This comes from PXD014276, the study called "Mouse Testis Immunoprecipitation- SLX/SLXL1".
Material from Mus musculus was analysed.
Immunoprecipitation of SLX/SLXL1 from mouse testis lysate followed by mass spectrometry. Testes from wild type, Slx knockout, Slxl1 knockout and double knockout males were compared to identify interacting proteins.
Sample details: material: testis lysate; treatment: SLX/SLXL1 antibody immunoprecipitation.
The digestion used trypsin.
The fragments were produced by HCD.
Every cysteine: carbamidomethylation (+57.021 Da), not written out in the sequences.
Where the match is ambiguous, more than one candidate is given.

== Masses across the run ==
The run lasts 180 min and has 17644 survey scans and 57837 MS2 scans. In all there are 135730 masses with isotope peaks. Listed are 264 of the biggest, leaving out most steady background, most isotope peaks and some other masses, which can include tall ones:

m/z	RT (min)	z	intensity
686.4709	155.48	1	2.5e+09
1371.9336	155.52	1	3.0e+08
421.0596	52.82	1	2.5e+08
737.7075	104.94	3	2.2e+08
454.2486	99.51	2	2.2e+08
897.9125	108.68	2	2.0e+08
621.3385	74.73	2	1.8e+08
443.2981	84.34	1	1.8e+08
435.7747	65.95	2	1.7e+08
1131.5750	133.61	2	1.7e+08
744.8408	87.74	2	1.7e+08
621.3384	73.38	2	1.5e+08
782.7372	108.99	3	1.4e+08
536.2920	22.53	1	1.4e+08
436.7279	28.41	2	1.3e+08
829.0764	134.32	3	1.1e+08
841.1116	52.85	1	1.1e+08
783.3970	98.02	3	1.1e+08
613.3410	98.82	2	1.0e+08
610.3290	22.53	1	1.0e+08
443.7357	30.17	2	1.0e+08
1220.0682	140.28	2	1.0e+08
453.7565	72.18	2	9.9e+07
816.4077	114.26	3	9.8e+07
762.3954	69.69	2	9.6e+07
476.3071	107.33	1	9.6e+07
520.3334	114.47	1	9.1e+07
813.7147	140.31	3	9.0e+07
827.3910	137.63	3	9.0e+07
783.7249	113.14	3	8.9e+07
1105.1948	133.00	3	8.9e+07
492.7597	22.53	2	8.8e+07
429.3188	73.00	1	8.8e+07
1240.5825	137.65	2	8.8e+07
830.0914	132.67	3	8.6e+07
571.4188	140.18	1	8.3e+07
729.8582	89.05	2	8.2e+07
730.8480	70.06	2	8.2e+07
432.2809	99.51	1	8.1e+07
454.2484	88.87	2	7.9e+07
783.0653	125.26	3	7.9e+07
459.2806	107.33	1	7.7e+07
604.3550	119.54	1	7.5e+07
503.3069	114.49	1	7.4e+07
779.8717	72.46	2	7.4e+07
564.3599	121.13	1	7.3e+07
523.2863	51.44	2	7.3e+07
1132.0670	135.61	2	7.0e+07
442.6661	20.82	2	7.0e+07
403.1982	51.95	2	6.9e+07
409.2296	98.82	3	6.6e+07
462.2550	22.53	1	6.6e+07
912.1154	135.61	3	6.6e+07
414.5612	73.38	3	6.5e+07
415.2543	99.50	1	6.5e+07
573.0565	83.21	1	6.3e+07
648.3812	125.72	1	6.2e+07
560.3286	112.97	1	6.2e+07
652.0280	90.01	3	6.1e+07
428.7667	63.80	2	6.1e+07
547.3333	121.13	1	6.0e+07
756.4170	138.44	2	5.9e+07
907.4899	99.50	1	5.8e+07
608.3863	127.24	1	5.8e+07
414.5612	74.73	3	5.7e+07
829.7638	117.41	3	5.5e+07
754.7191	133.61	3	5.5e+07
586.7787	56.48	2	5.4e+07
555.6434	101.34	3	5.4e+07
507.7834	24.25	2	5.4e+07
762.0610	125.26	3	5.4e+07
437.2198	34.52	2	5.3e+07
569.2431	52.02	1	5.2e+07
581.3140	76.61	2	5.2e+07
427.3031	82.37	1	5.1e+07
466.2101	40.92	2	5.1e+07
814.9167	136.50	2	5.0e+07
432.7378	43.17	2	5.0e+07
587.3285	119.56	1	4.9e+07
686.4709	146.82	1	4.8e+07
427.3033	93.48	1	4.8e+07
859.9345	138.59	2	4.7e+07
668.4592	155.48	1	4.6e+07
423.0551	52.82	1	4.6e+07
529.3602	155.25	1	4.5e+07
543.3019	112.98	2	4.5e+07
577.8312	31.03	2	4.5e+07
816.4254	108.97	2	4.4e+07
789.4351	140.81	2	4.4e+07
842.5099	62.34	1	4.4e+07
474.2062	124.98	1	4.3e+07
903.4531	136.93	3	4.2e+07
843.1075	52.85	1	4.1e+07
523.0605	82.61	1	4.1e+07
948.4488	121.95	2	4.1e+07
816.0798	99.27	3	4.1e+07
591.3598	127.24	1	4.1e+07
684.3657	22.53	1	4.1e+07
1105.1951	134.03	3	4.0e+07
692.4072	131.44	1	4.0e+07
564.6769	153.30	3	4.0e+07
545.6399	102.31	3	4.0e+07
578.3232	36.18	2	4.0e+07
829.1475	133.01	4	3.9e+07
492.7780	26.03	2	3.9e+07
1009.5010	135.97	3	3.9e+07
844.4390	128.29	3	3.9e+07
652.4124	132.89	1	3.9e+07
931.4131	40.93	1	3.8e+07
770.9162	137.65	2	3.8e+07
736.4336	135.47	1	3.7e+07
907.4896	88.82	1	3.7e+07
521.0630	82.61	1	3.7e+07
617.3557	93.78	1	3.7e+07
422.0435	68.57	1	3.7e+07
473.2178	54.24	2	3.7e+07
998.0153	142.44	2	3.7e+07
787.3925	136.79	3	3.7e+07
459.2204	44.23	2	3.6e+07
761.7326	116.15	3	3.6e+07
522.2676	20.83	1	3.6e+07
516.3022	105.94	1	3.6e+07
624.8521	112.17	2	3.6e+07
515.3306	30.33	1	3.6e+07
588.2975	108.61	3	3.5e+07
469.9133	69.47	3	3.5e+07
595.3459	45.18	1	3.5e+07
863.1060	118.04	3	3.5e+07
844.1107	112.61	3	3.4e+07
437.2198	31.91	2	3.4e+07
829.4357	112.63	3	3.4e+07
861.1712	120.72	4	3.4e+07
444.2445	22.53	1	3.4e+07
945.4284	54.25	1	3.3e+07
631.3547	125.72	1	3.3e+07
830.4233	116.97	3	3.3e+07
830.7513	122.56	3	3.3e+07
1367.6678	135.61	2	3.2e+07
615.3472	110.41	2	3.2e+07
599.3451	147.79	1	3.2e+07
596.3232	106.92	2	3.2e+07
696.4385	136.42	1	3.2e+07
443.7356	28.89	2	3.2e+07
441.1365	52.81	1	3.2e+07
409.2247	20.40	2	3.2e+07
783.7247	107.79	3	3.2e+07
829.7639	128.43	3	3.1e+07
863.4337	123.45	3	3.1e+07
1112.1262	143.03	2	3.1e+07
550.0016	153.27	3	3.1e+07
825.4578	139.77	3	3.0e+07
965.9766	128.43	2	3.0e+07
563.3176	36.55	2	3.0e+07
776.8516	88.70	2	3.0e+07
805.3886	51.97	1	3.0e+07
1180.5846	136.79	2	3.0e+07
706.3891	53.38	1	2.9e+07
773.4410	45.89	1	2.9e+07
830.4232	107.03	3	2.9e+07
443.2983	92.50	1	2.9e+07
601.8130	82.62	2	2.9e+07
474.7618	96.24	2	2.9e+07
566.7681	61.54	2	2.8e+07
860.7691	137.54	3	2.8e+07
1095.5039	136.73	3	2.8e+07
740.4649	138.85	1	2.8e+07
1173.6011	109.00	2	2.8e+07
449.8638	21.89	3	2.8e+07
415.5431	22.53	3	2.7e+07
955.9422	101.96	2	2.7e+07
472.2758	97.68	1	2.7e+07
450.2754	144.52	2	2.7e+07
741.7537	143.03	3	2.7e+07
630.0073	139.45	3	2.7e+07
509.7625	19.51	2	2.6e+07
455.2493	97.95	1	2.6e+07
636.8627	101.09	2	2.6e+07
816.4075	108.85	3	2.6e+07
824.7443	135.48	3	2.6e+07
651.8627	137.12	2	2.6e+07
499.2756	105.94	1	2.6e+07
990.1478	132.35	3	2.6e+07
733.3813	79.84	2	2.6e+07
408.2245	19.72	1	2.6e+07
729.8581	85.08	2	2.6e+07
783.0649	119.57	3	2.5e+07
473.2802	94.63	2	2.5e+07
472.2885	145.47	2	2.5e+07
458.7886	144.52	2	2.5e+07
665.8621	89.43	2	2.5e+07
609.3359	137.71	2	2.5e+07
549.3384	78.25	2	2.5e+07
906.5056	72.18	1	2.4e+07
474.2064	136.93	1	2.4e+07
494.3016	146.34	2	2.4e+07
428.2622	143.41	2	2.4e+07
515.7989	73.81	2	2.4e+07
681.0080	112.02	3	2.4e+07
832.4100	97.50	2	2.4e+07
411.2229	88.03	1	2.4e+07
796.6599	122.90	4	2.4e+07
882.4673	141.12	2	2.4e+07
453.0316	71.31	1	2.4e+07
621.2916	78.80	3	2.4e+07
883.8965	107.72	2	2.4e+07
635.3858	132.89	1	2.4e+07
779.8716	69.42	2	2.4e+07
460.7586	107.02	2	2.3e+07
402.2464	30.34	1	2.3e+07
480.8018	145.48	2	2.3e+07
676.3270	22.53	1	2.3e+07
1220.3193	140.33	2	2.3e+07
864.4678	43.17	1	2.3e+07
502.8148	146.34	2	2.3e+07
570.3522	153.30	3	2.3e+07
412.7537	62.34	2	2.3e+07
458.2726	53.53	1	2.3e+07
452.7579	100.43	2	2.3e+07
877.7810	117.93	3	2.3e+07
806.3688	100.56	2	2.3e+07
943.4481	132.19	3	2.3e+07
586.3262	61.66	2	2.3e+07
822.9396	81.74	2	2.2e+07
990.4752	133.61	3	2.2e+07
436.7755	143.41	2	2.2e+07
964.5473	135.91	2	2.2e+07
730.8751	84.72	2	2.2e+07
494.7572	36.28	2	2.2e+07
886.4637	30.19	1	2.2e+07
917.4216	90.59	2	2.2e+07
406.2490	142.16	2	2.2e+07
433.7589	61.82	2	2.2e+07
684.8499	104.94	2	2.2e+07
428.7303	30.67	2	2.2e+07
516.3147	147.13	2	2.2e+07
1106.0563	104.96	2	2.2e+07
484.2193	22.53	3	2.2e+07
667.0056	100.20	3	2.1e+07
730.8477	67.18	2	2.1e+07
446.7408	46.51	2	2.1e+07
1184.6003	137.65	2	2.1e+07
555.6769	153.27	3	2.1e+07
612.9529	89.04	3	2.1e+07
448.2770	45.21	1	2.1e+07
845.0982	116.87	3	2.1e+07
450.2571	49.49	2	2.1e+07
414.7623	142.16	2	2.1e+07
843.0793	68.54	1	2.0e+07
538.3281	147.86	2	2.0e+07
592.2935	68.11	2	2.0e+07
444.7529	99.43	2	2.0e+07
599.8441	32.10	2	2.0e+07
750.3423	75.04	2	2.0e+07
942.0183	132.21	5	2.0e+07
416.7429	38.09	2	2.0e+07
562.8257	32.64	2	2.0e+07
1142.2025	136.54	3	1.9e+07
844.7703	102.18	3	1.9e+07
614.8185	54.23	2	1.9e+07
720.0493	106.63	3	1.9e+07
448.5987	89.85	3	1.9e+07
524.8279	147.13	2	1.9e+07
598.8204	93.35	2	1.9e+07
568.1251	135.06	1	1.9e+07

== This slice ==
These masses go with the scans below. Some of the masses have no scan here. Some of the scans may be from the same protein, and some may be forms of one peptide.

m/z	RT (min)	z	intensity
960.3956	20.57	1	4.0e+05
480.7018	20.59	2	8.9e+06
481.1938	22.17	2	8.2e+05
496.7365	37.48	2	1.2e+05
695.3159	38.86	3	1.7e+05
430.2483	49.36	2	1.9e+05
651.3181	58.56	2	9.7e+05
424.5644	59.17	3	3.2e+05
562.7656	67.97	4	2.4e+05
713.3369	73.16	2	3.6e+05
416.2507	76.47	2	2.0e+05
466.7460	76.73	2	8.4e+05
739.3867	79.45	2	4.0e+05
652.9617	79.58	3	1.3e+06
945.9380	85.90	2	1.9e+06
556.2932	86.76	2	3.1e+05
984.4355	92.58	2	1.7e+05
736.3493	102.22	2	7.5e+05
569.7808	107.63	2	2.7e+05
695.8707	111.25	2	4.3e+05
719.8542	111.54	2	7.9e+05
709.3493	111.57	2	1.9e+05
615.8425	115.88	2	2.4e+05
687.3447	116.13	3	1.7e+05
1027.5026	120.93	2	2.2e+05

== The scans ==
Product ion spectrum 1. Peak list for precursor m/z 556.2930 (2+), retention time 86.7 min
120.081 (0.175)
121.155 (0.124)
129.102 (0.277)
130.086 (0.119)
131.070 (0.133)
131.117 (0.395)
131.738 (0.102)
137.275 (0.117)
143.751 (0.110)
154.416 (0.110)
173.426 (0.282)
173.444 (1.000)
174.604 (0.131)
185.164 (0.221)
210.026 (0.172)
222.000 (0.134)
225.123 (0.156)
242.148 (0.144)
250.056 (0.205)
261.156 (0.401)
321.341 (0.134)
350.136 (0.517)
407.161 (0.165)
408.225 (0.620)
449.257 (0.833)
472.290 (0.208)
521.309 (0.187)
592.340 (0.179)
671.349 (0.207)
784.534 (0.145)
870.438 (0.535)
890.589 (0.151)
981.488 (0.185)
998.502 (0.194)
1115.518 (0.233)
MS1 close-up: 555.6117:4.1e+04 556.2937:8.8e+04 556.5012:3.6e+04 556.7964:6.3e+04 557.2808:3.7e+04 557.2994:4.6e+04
Peak identities: 261.156 [y2 +NK], 408.225 [y3 +F], 521.309 [y4 +I], 592.340 [y5 +A], 870.438 [y7 +DY], 998.502 [y8 +Q], 242.148 [b2 +LQ], 129.102 [y1-H2O], 130.086 [y1-NH3], 225.123 [b2-NH3], 350.136 [DYA internal], 120.081 [Imm-F]
Shortlist:
- LQDYAIFNK 99%

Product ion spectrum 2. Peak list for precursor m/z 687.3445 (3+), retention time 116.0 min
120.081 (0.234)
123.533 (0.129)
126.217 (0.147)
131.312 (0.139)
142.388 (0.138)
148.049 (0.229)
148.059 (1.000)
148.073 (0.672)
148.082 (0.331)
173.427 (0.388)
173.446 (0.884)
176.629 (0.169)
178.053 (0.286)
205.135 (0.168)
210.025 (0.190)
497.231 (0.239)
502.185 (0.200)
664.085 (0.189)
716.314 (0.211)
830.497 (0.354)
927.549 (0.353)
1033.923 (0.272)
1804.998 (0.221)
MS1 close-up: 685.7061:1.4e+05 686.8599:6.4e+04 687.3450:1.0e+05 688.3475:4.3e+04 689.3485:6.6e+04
Peak identities: 830.497 [y7], 927.549 [y8 +P], 716.314 [b6], 120.081 [Imm-F]
Shortlist:
- FPNVEEQSDSPSIQLLEK 60%
- something else 40%

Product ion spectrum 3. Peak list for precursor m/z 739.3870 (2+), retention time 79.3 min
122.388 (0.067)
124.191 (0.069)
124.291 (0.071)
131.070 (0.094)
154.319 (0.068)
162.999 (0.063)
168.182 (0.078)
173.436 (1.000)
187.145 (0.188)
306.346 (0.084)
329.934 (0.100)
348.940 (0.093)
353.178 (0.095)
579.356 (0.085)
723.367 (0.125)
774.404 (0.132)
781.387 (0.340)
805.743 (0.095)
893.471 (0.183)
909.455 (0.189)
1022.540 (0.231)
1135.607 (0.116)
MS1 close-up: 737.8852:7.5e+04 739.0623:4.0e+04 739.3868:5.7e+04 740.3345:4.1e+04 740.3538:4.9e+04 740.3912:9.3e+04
Peak identities: 781.387 [y7], 909.455 [y8 +Q], 1022.540 [y9 +L], 1135.607 [y10 +L]
Shortlist:
- PSASLLQPTASYSR 90%

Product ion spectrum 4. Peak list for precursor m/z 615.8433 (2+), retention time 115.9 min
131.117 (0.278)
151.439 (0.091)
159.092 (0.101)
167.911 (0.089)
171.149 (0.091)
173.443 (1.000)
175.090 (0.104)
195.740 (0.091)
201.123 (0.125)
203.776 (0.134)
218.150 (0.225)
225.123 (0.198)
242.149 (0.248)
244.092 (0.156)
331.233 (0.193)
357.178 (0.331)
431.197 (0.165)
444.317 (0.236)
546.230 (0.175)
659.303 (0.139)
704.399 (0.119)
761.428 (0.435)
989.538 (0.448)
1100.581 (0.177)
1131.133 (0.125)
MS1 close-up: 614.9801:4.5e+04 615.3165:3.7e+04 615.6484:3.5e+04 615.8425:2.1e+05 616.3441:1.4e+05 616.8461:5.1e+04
Peak identities: 218.150 [y2 +AK], 331.233 [y3 +L], 444.317 [y4 +L], 704.399 [y6 +ME], 761.428 [y7 +G], 989.538 [y9 +DL], 242.149 [b2 +LQ], 357.178 [b3 +D], 201.123 [y2-NH3], 225.123 [b2-NH3], 244.092 [QD internal], 431.197 [LGME internal]
Shortlist:
- LQDLGMELLAK 99%

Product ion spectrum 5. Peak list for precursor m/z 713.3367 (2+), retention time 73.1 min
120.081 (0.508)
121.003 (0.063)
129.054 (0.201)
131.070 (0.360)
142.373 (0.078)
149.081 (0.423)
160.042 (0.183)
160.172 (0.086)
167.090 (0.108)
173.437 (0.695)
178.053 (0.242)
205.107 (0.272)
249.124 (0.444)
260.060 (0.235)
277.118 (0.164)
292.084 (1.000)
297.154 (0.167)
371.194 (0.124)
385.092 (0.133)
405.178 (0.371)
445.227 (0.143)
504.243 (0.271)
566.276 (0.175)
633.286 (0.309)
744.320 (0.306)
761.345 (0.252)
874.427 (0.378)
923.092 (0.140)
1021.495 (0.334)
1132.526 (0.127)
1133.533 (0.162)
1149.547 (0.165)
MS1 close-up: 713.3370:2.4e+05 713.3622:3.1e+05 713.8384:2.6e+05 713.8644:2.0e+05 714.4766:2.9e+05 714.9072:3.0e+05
Peak identities: 504.243 [y4], 633.286 [y5 +E], 761.345 [y6 +Q], 874.427 [y7 +I], 1021.495 [y8 +F], 1149.547 [y9 +Q], 277.118 [b2 +FE], 405.178 [b3 +Q], 744.320 [y6-NH3], 1132.526 [y9-NH3], 566.276 [y9-H2O²⁺], 249.124 [a2], 371.194 [IQE internal], 120.081 [Imm-F], 1133.533 [y9-NH3 13C]
Shortlist:
- FEQFIQENDQK 99%

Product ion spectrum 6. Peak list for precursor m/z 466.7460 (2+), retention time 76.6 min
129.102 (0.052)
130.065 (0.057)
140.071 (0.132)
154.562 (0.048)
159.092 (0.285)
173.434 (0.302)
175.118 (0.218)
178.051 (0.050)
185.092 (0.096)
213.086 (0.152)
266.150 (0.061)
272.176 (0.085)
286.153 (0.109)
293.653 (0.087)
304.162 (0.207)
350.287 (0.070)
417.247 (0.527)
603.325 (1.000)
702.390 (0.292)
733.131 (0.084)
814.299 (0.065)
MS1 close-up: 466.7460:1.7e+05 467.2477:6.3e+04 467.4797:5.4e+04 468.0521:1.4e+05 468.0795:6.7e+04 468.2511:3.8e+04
Peak identities: 175.118 [y1 +R], 304.162 [y2 +E], 417.247 [y3 +L], 603.325 [y4 +W], 702.390 [y5 +V], 286.153 [y2-H2O], 293.653 [y4-NH3²⁺], 213.086 [b2-H2O], 159.092 [Imm-W]
Shortlist:
- ETVWLER 99%

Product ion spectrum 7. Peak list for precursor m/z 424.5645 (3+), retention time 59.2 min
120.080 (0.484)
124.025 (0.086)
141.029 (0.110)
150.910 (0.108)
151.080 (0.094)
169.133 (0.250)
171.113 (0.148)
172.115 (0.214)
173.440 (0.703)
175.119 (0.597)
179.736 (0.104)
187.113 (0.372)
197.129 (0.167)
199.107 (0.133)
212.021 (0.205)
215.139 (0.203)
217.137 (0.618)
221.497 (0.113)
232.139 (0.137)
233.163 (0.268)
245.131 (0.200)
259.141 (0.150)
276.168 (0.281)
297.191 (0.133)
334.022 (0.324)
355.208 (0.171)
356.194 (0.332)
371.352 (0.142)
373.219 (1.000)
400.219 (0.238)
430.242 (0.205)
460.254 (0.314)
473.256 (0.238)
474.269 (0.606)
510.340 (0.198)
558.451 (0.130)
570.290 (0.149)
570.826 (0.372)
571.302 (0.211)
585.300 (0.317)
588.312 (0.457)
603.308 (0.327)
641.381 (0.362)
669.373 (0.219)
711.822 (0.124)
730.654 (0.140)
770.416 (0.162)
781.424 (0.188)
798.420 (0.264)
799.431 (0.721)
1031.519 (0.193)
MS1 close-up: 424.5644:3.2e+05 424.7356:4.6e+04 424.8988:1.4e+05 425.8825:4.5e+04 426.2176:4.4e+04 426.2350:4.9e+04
Peak identities: 175.119 [y1 +R], 276.168 [y2 +T], 373.219 [y3 +P], 187.113 [y3²⁺], 474.269 [y4 +T], 798.420 [b8], 259.141 [y2-NH3], 355.208 [y3-H2O], 356.194 [y3-NH3]
Shortlist:
- NGPGM(ox)LVLTPTR 85%
- something else 15%

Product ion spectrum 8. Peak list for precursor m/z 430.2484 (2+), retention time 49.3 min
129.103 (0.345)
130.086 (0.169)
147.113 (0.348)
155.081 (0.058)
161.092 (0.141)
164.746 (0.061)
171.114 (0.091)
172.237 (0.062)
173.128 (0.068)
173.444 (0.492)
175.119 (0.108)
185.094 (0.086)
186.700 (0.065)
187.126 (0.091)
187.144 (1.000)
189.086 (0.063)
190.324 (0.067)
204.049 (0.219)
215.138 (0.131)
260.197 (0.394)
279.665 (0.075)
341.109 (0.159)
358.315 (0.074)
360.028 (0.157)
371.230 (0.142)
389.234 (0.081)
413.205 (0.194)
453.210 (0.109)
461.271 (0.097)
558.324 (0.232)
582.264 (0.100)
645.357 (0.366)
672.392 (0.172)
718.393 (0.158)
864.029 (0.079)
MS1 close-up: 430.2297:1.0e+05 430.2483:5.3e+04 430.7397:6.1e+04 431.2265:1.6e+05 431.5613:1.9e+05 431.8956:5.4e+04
Peak identities: 147.113 [y1 +K], 260.197 [y2 +L], 461.271 [y4 +SN], 558.324 [y5 +P], 279.665 [y5²⁺], 645.357 [y6 +S], 215.138 [b2 +TL], 129.103 [y1-H2O], 130.086 [y1-NH3], 187.144 [a2], 185.094 [SP internal]
Shortlist:
- TLSPSNLK 98%

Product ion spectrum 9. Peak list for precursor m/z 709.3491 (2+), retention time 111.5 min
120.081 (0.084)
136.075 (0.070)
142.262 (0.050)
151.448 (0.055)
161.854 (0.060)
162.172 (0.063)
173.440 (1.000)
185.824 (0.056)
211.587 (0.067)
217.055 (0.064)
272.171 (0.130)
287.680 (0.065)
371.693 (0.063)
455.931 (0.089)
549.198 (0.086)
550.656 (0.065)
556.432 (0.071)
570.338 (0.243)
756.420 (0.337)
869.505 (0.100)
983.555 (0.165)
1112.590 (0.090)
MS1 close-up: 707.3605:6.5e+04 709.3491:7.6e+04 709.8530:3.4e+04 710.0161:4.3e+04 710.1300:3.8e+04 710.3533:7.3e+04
Peak identities: 272.171 [y2 +PR], 570.338 [y5 +GLQ], 756.420 [y6 +W], 869.505 [y7 +L], 983.555 [y8 +N], 1112.590 [y9 +E], 549.198 [b5]
Shortlist:
- SSMENLWGLQPR 99%

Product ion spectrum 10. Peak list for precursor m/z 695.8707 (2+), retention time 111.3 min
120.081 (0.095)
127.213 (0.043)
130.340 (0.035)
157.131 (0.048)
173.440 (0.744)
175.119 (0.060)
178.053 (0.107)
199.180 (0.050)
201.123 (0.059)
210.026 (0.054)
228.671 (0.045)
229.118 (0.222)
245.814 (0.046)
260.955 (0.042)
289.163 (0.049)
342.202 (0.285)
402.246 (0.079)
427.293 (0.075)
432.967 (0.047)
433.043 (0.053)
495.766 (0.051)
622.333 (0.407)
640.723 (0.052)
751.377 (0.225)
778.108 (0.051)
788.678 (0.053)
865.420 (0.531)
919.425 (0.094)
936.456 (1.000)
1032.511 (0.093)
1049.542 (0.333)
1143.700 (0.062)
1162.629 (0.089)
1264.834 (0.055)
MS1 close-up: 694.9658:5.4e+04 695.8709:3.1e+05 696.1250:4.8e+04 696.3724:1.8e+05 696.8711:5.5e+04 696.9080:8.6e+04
Peak identities: 175.119 [y1 +R], 289.163 [y2 +N], 402.246 [y3 +L], 622.333 [y5 +GY], 751.377 [y6 +E], 865.420 [y7 +N], 936.456 [y8 +A], 1049.542 [y9 +L], 1162.629 [y10 +L], 229.118 [b2 +LD], 342.202 [b3 +L], 919.425 [y8-NH3], 1032.511 [y9-NH3], 201.123 [a2]
Shortlist:
- LDLLANEGYLNR 99%

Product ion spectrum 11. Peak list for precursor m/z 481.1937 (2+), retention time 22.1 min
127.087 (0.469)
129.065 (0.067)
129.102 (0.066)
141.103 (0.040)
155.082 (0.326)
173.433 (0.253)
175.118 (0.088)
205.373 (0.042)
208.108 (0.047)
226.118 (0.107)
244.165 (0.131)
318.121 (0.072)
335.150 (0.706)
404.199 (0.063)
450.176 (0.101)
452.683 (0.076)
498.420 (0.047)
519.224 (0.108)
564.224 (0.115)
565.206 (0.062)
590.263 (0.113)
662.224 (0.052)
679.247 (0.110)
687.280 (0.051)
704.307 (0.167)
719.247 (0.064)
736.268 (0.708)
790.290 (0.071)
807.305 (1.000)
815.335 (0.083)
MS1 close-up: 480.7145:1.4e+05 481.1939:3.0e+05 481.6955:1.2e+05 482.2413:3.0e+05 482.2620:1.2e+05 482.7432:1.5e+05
Peak identities: 175.118 [y1 +R], 335.150 [y2 +C], 450.176 [y3 +D], 565.206 [y4 +N(deam)], 679.247 [y5 +N], 736.268 [y6 +G], 807.305 [y7 +A], 452.683 [y8²⁺ +P], 155.082 [b2 +GP], 226.118 [b3 +A], 318.121 [y2-NH3], 662.224 [y5-NH3], 719.247 [y6-NH3], 208.108 [b3-H2O], 127.087 [a2], 129.065 [AG internal]
Shortlist:
- GPAGNN(deam)DCR 80%
- GPAGN(deam)NDCR 15%
Positional isomers that this scan does not fully resolve.

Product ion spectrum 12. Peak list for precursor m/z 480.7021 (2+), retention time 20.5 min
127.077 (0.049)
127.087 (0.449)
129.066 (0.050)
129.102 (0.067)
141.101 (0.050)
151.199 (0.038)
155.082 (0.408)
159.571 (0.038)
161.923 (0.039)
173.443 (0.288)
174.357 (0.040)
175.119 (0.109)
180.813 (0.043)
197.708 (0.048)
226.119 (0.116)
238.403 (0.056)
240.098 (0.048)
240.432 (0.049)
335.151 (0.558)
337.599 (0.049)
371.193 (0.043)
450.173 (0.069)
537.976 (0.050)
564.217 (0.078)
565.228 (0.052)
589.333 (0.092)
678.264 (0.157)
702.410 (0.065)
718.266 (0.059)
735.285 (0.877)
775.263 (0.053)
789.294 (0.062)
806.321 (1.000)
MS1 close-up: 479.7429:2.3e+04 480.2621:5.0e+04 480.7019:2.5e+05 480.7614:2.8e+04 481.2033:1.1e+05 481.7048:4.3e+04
Peak identities: 175.119 [y1 +R], 335.151 [y2 +C], 450.173 [y3 +D], 564.217 [y4 +N], 678.264 [y5 +N], 735.285 [y6 +G], 806.321 [y7 +A], 155.082 [b2 +GP], 226.119 [b3 +A], 718.266 [y6-NH3], 789.294 [y7-NH3], 127.087 [a2], 129.066 [AG internal]
Shortlist:
- GPAGNNDCR 99%

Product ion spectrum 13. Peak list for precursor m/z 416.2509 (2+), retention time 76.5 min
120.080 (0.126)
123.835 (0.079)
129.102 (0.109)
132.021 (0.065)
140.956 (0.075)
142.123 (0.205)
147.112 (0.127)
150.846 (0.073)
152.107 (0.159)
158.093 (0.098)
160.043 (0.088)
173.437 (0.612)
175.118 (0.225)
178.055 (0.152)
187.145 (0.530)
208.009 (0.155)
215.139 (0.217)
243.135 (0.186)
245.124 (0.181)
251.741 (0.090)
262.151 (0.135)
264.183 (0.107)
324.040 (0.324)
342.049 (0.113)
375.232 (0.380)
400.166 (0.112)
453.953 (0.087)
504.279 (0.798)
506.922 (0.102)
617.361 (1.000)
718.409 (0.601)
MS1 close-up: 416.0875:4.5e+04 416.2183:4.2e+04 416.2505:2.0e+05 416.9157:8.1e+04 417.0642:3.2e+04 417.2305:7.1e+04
Peak identities: 175.118 [y1 +R], 262.151 [y2 +S], 375.232 [y3 +L], 504.279 [y4 +E], 617.361 [y5 +I], 718.409 [y6 +T], 215.139 [b2 +LT], 158.093 [y1-NH3], 245.124 [y2-NH3], 187.145 [a2], 243.135 [IE internal]
Shortlist:
- LTIELSR 99%

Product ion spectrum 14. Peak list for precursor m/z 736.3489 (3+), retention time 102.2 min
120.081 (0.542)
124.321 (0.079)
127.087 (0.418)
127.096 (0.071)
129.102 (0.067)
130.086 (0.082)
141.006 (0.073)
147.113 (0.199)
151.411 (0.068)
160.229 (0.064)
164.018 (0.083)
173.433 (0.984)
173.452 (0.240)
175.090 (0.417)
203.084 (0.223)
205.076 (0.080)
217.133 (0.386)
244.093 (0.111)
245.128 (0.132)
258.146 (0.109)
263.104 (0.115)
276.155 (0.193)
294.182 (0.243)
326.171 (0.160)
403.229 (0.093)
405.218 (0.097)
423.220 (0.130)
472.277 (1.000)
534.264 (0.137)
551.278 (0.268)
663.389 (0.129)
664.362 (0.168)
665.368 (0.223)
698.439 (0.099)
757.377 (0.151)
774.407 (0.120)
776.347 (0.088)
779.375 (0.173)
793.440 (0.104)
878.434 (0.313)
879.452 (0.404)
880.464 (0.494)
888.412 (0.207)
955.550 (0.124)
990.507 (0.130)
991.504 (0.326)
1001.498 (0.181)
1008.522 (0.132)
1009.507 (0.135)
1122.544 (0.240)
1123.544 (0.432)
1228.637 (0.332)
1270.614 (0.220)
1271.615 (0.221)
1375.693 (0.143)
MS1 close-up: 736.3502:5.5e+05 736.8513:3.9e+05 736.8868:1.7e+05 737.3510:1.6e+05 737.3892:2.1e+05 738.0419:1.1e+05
Peak identities: -
Shortlist: unassigned

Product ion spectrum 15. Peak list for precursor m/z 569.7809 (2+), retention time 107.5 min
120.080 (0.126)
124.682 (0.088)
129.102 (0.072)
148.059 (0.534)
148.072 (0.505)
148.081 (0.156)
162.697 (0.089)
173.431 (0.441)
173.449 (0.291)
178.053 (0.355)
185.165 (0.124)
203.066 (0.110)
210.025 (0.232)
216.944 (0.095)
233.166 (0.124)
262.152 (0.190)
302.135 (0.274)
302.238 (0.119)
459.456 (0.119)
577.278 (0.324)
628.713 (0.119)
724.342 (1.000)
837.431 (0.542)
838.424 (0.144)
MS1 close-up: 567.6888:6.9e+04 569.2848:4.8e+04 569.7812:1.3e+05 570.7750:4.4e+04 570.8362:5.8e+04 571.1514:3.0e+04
Peak identities: 262.152 [y2 +SR], 577.278 [y4 +WE], 724.342 [y5 +F], 837.431 [y6 +I], 203.066 [b2 +SD], 302.135 [b3 +V], 120.080 [Imm-F]
Shortlist:
- SDVIFWESR 99%

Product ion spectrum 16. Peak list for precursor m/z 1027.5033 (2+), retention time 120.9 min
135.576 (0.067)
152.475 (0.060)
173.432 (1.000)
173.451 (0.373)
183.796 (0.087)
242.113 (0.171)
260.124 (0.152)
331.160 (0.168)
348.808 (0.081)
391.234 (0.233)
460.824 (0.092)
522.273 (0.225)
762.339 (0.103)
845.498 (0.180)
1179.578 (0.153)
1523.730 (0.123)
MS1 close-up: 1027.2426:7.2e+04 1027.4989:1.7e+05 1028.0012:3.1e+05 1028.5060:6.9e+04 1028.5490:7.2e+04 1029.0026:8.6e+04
Peak identities: 391.234 [y3 +PFK], 522.273 [y4 +M], 845.498 [y7 +PII], 1179.578 [y10 +SCS], 1523.730 [y14], 260.124 [b3 +STA], 331.160 [b4 +A], 242.113 [b3-H2O]
Shortlist:
- STAALSGDTASCSPIIMPFK 90%

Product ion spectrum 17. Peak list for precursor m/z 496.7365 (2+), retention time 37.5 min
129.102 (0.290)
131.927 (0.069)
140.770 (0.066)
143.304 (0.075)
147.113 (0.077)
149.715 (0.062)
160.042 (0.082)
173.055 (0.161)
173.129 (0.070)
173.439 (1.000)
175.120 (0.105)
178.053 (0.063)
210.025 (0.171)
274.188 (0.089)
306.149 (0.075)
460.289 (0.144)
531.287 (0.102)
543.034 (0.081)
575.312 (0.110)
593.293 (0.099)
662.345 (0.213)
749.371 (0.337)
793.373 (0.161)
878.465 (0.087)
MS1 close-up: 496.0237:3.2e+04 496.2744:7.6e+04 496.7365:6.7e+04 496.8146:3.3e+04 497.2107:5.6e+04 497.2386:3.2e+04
Peak identities: 175.120 [y1 +R], 274.188 [y2 +V], 460.289 [y4 +SV], 575.312 [y5 +D], 662.345 [y6 +S], 749.371 [y7 +S], 173.055 [b2 +DG]
Shortlist:
- DGASSDSVVR 99%

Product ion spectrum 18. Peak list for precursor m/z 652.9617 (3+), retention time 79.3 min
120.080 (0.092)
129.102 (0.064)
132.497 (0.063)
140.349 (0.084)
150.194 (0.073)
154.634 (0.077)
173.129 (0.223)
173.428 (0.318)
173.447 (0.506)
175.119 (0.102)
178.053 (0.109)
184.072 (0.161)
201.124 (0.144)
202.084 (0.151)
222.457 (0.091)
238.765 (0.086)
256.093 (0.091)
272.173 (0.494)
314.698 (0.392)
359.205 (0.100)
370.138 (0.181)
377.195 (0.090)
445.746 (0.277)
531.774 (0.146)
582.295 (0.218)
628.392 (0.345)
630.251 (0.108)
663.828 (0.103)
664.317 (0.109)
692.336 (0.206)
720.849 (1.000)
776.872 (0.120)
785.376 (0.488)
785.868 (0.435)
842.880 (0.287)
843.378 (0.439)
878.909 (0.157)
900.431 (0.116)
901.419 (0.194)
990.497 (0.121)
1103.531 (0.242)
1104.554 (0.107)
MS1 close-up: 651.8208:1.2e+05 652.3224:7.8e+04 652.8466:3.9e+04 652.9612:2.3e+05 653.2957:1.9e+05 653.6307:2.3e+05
Peak identities: -
Shortlist: unidentified

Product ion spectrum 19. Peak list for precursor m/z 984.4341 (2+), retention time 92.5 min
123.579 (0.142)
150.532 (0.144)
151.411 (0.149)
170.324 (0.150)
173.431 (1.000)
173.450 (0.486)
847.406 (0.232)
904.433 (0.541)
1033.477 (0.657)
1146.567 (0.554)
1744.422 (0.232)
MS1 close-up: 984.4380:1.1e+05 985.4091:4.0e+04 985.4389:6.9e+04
Peak identities: 847.406 [y8], 904.433 [y9 +G], 1033.477 [y10 +E], 1146.567 [y11 +L]
Shortlist:
- AGSCSDMLLEGGPTCASVR 60%
- something else 40%

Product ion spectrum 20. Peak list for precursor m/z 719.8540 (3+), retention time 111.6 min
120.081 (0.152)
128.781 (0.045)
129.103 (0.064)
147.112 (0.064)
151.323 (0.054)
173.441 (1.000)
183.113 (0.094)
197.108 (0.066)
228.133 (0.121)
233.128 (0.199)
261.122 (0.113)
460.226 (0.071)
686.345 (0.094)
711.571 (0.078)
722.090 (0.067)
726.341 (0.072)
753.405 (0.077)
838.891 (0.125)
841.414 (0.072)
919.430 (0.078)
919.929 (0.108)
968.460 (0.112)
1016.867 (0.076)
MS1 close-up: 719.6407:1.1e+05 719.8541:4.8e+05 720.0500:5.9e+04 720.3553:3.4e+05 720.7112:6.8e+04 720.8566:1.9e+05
Peak identities: -
Shortlist: no confident match

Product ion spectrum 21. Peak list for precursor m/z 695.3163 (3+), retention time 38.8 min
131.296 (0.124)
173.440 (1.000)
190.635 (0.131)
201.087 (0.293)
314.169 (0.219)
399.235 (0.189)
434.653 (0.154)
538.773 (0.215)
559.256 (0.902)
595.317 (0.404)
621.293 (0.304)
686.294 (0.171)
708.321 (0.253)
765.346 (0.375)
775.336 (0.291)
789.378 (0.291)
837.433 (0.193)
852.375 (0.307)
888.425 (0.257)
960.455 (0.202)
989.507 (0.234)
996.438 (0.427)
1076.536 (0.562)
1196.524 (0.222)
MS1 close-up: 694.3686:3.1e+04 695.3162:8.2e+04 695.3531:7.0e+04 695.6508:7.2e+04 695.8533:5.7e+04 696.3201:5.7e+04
Peak identities: 621.293 [y6], 708.321 [y7 +S], 765.346 [y8 +G], 852.375 [y9 +S], 996.438 [y11 +GS], 1196.524 [y13 +AE], 775.336 [b7], 888.425 [b8 +L], 314.169 [LAE internal]
Shortlist:
- SKGDCQVLAEGSSGSSQSGSR 90%

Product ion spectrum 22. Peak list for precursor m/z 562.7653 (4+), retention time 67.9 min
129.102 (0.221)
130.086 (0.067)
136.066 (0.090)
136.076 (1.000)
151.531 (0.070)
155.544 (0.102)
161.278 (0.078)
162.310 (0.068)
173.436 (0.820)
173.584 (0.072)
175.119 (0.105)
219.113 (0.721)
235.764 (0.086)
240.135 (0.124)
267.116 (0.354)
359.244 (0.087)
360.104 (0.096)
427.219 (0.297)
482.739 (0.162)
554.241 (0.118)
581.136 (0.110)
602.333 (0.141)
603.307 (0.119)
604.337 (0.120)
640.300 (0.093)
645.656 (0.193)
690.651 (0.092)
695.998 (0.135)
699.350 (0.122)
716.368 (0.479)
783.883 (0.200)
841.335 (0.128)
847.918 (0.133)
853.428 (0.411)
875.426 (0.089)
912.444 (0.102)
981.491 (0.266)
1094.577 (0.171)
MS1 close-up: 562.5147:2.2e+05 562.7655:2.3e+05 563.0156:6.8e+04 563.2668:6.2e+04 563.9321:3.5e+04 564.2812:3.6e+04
Peak identities: 175.119 [y1 +R], 359.244 [y3 +LA], 602.333 [y5 +NE], 716.368 [y6 +N], 853.428 [y7 +H], 427.219 [y7²⁺], 981.491 [y8 +Q], 1094.577 [y9 +L], 604.337 [y10²⁺ +I], 783.883 [y13²⁺ +DDE], 847.918 [y14²⁺ +K], 912.444 [y15²⁺ +E], 699.350 [y6-NH3], 482.739 [y8-NH3²⁺], 267.116 [a2], 360.104 [DDE internal], 136.076 [Imm-Y]
Shortlist:
- YMEEKDDEILQHNNELAR as its M+1 isotope 99%

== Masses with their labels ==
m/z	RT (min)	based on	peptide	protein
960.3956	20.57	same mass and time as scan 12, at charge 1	GPAGNNDCR	Srsf1
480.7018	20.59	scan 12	GPAGNNDCR	Srsf1
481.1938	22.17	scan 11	GPAGNN(deam)DCR (site uncertain)	Srsf1
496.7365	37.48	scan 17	DGASSDSVVR	Bltp3b
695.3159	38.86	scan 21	SKGDCQVLAEGSSGSSQSGSR	Trim37
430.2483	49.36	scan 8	TLSPSNLK	Map7
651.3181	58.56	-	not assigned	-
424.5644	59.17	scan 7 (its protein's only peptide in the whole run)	NGPGM(ox)LVLTPTR	Ddx43 (rests on one peptide)
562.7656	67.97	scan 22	YMEEKDDEILQHNNELAR as its M+1 isotope	Ccdc42
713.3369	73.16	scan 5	FEQFIQENDQK	Ccdc42
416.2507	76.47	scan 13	LTIELSR	Trim37
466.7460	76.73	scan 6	ETVWLER	Map7
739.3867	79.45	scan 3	PSASLLQPTASYSR	Trim37
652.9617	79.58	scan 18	not assigned	-
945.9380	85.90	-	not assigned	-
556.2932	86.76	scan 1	LQDYAIFNK	Ccdc42
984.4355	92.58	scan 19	AGSCSDMLLEGGPTCASVR (uncertain)	Trim37, if the peptide is right
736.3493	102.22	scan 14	not assigned	-
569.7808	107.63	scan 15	SDVIFWESR	Ccdc42
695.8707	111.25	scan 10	LDLLANEGYLNR	Trim37
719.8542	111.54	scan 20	not assigned	-
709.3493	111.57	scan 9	SSMENLWGLQPR	Trim37
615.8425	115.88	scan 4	LQDLGMELLAK	Trim37
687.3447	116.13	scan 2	FPNVEEQSDSPSIQLLEK (uncertain)	Ccdc42, if the peptide is right
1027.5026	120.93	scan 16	STAALSGDTASCSPIIMPFK	Map7

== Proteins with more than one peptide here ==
- Scans 1, 5, 15 and 22: 4 peptides of Coiled-coil domain-containing protein 42 (Ccdc42, Q5SV66). These scans cover residues 93-103, 146-154, 206-223 and 233-241 of its 316 residues. Scan 2 may belong here too.
- Scans 3, 4, 9, 10, 13 and 21: 6 peptides of E3 ubiquitin-protein ligase TRIM37 (Trim37, Q6PCX9). These scans cover residues 381-392, 440-446, 630-655, 733-743 and 785-805 of its 961 residues. Scan 19 may belong here too.
- Scans 6, 8 and 16: 3 peptides of Ensconsin (Map7, O88735). These scans cover residues 85-91, 242-261 and 314-321 of its 730 residues.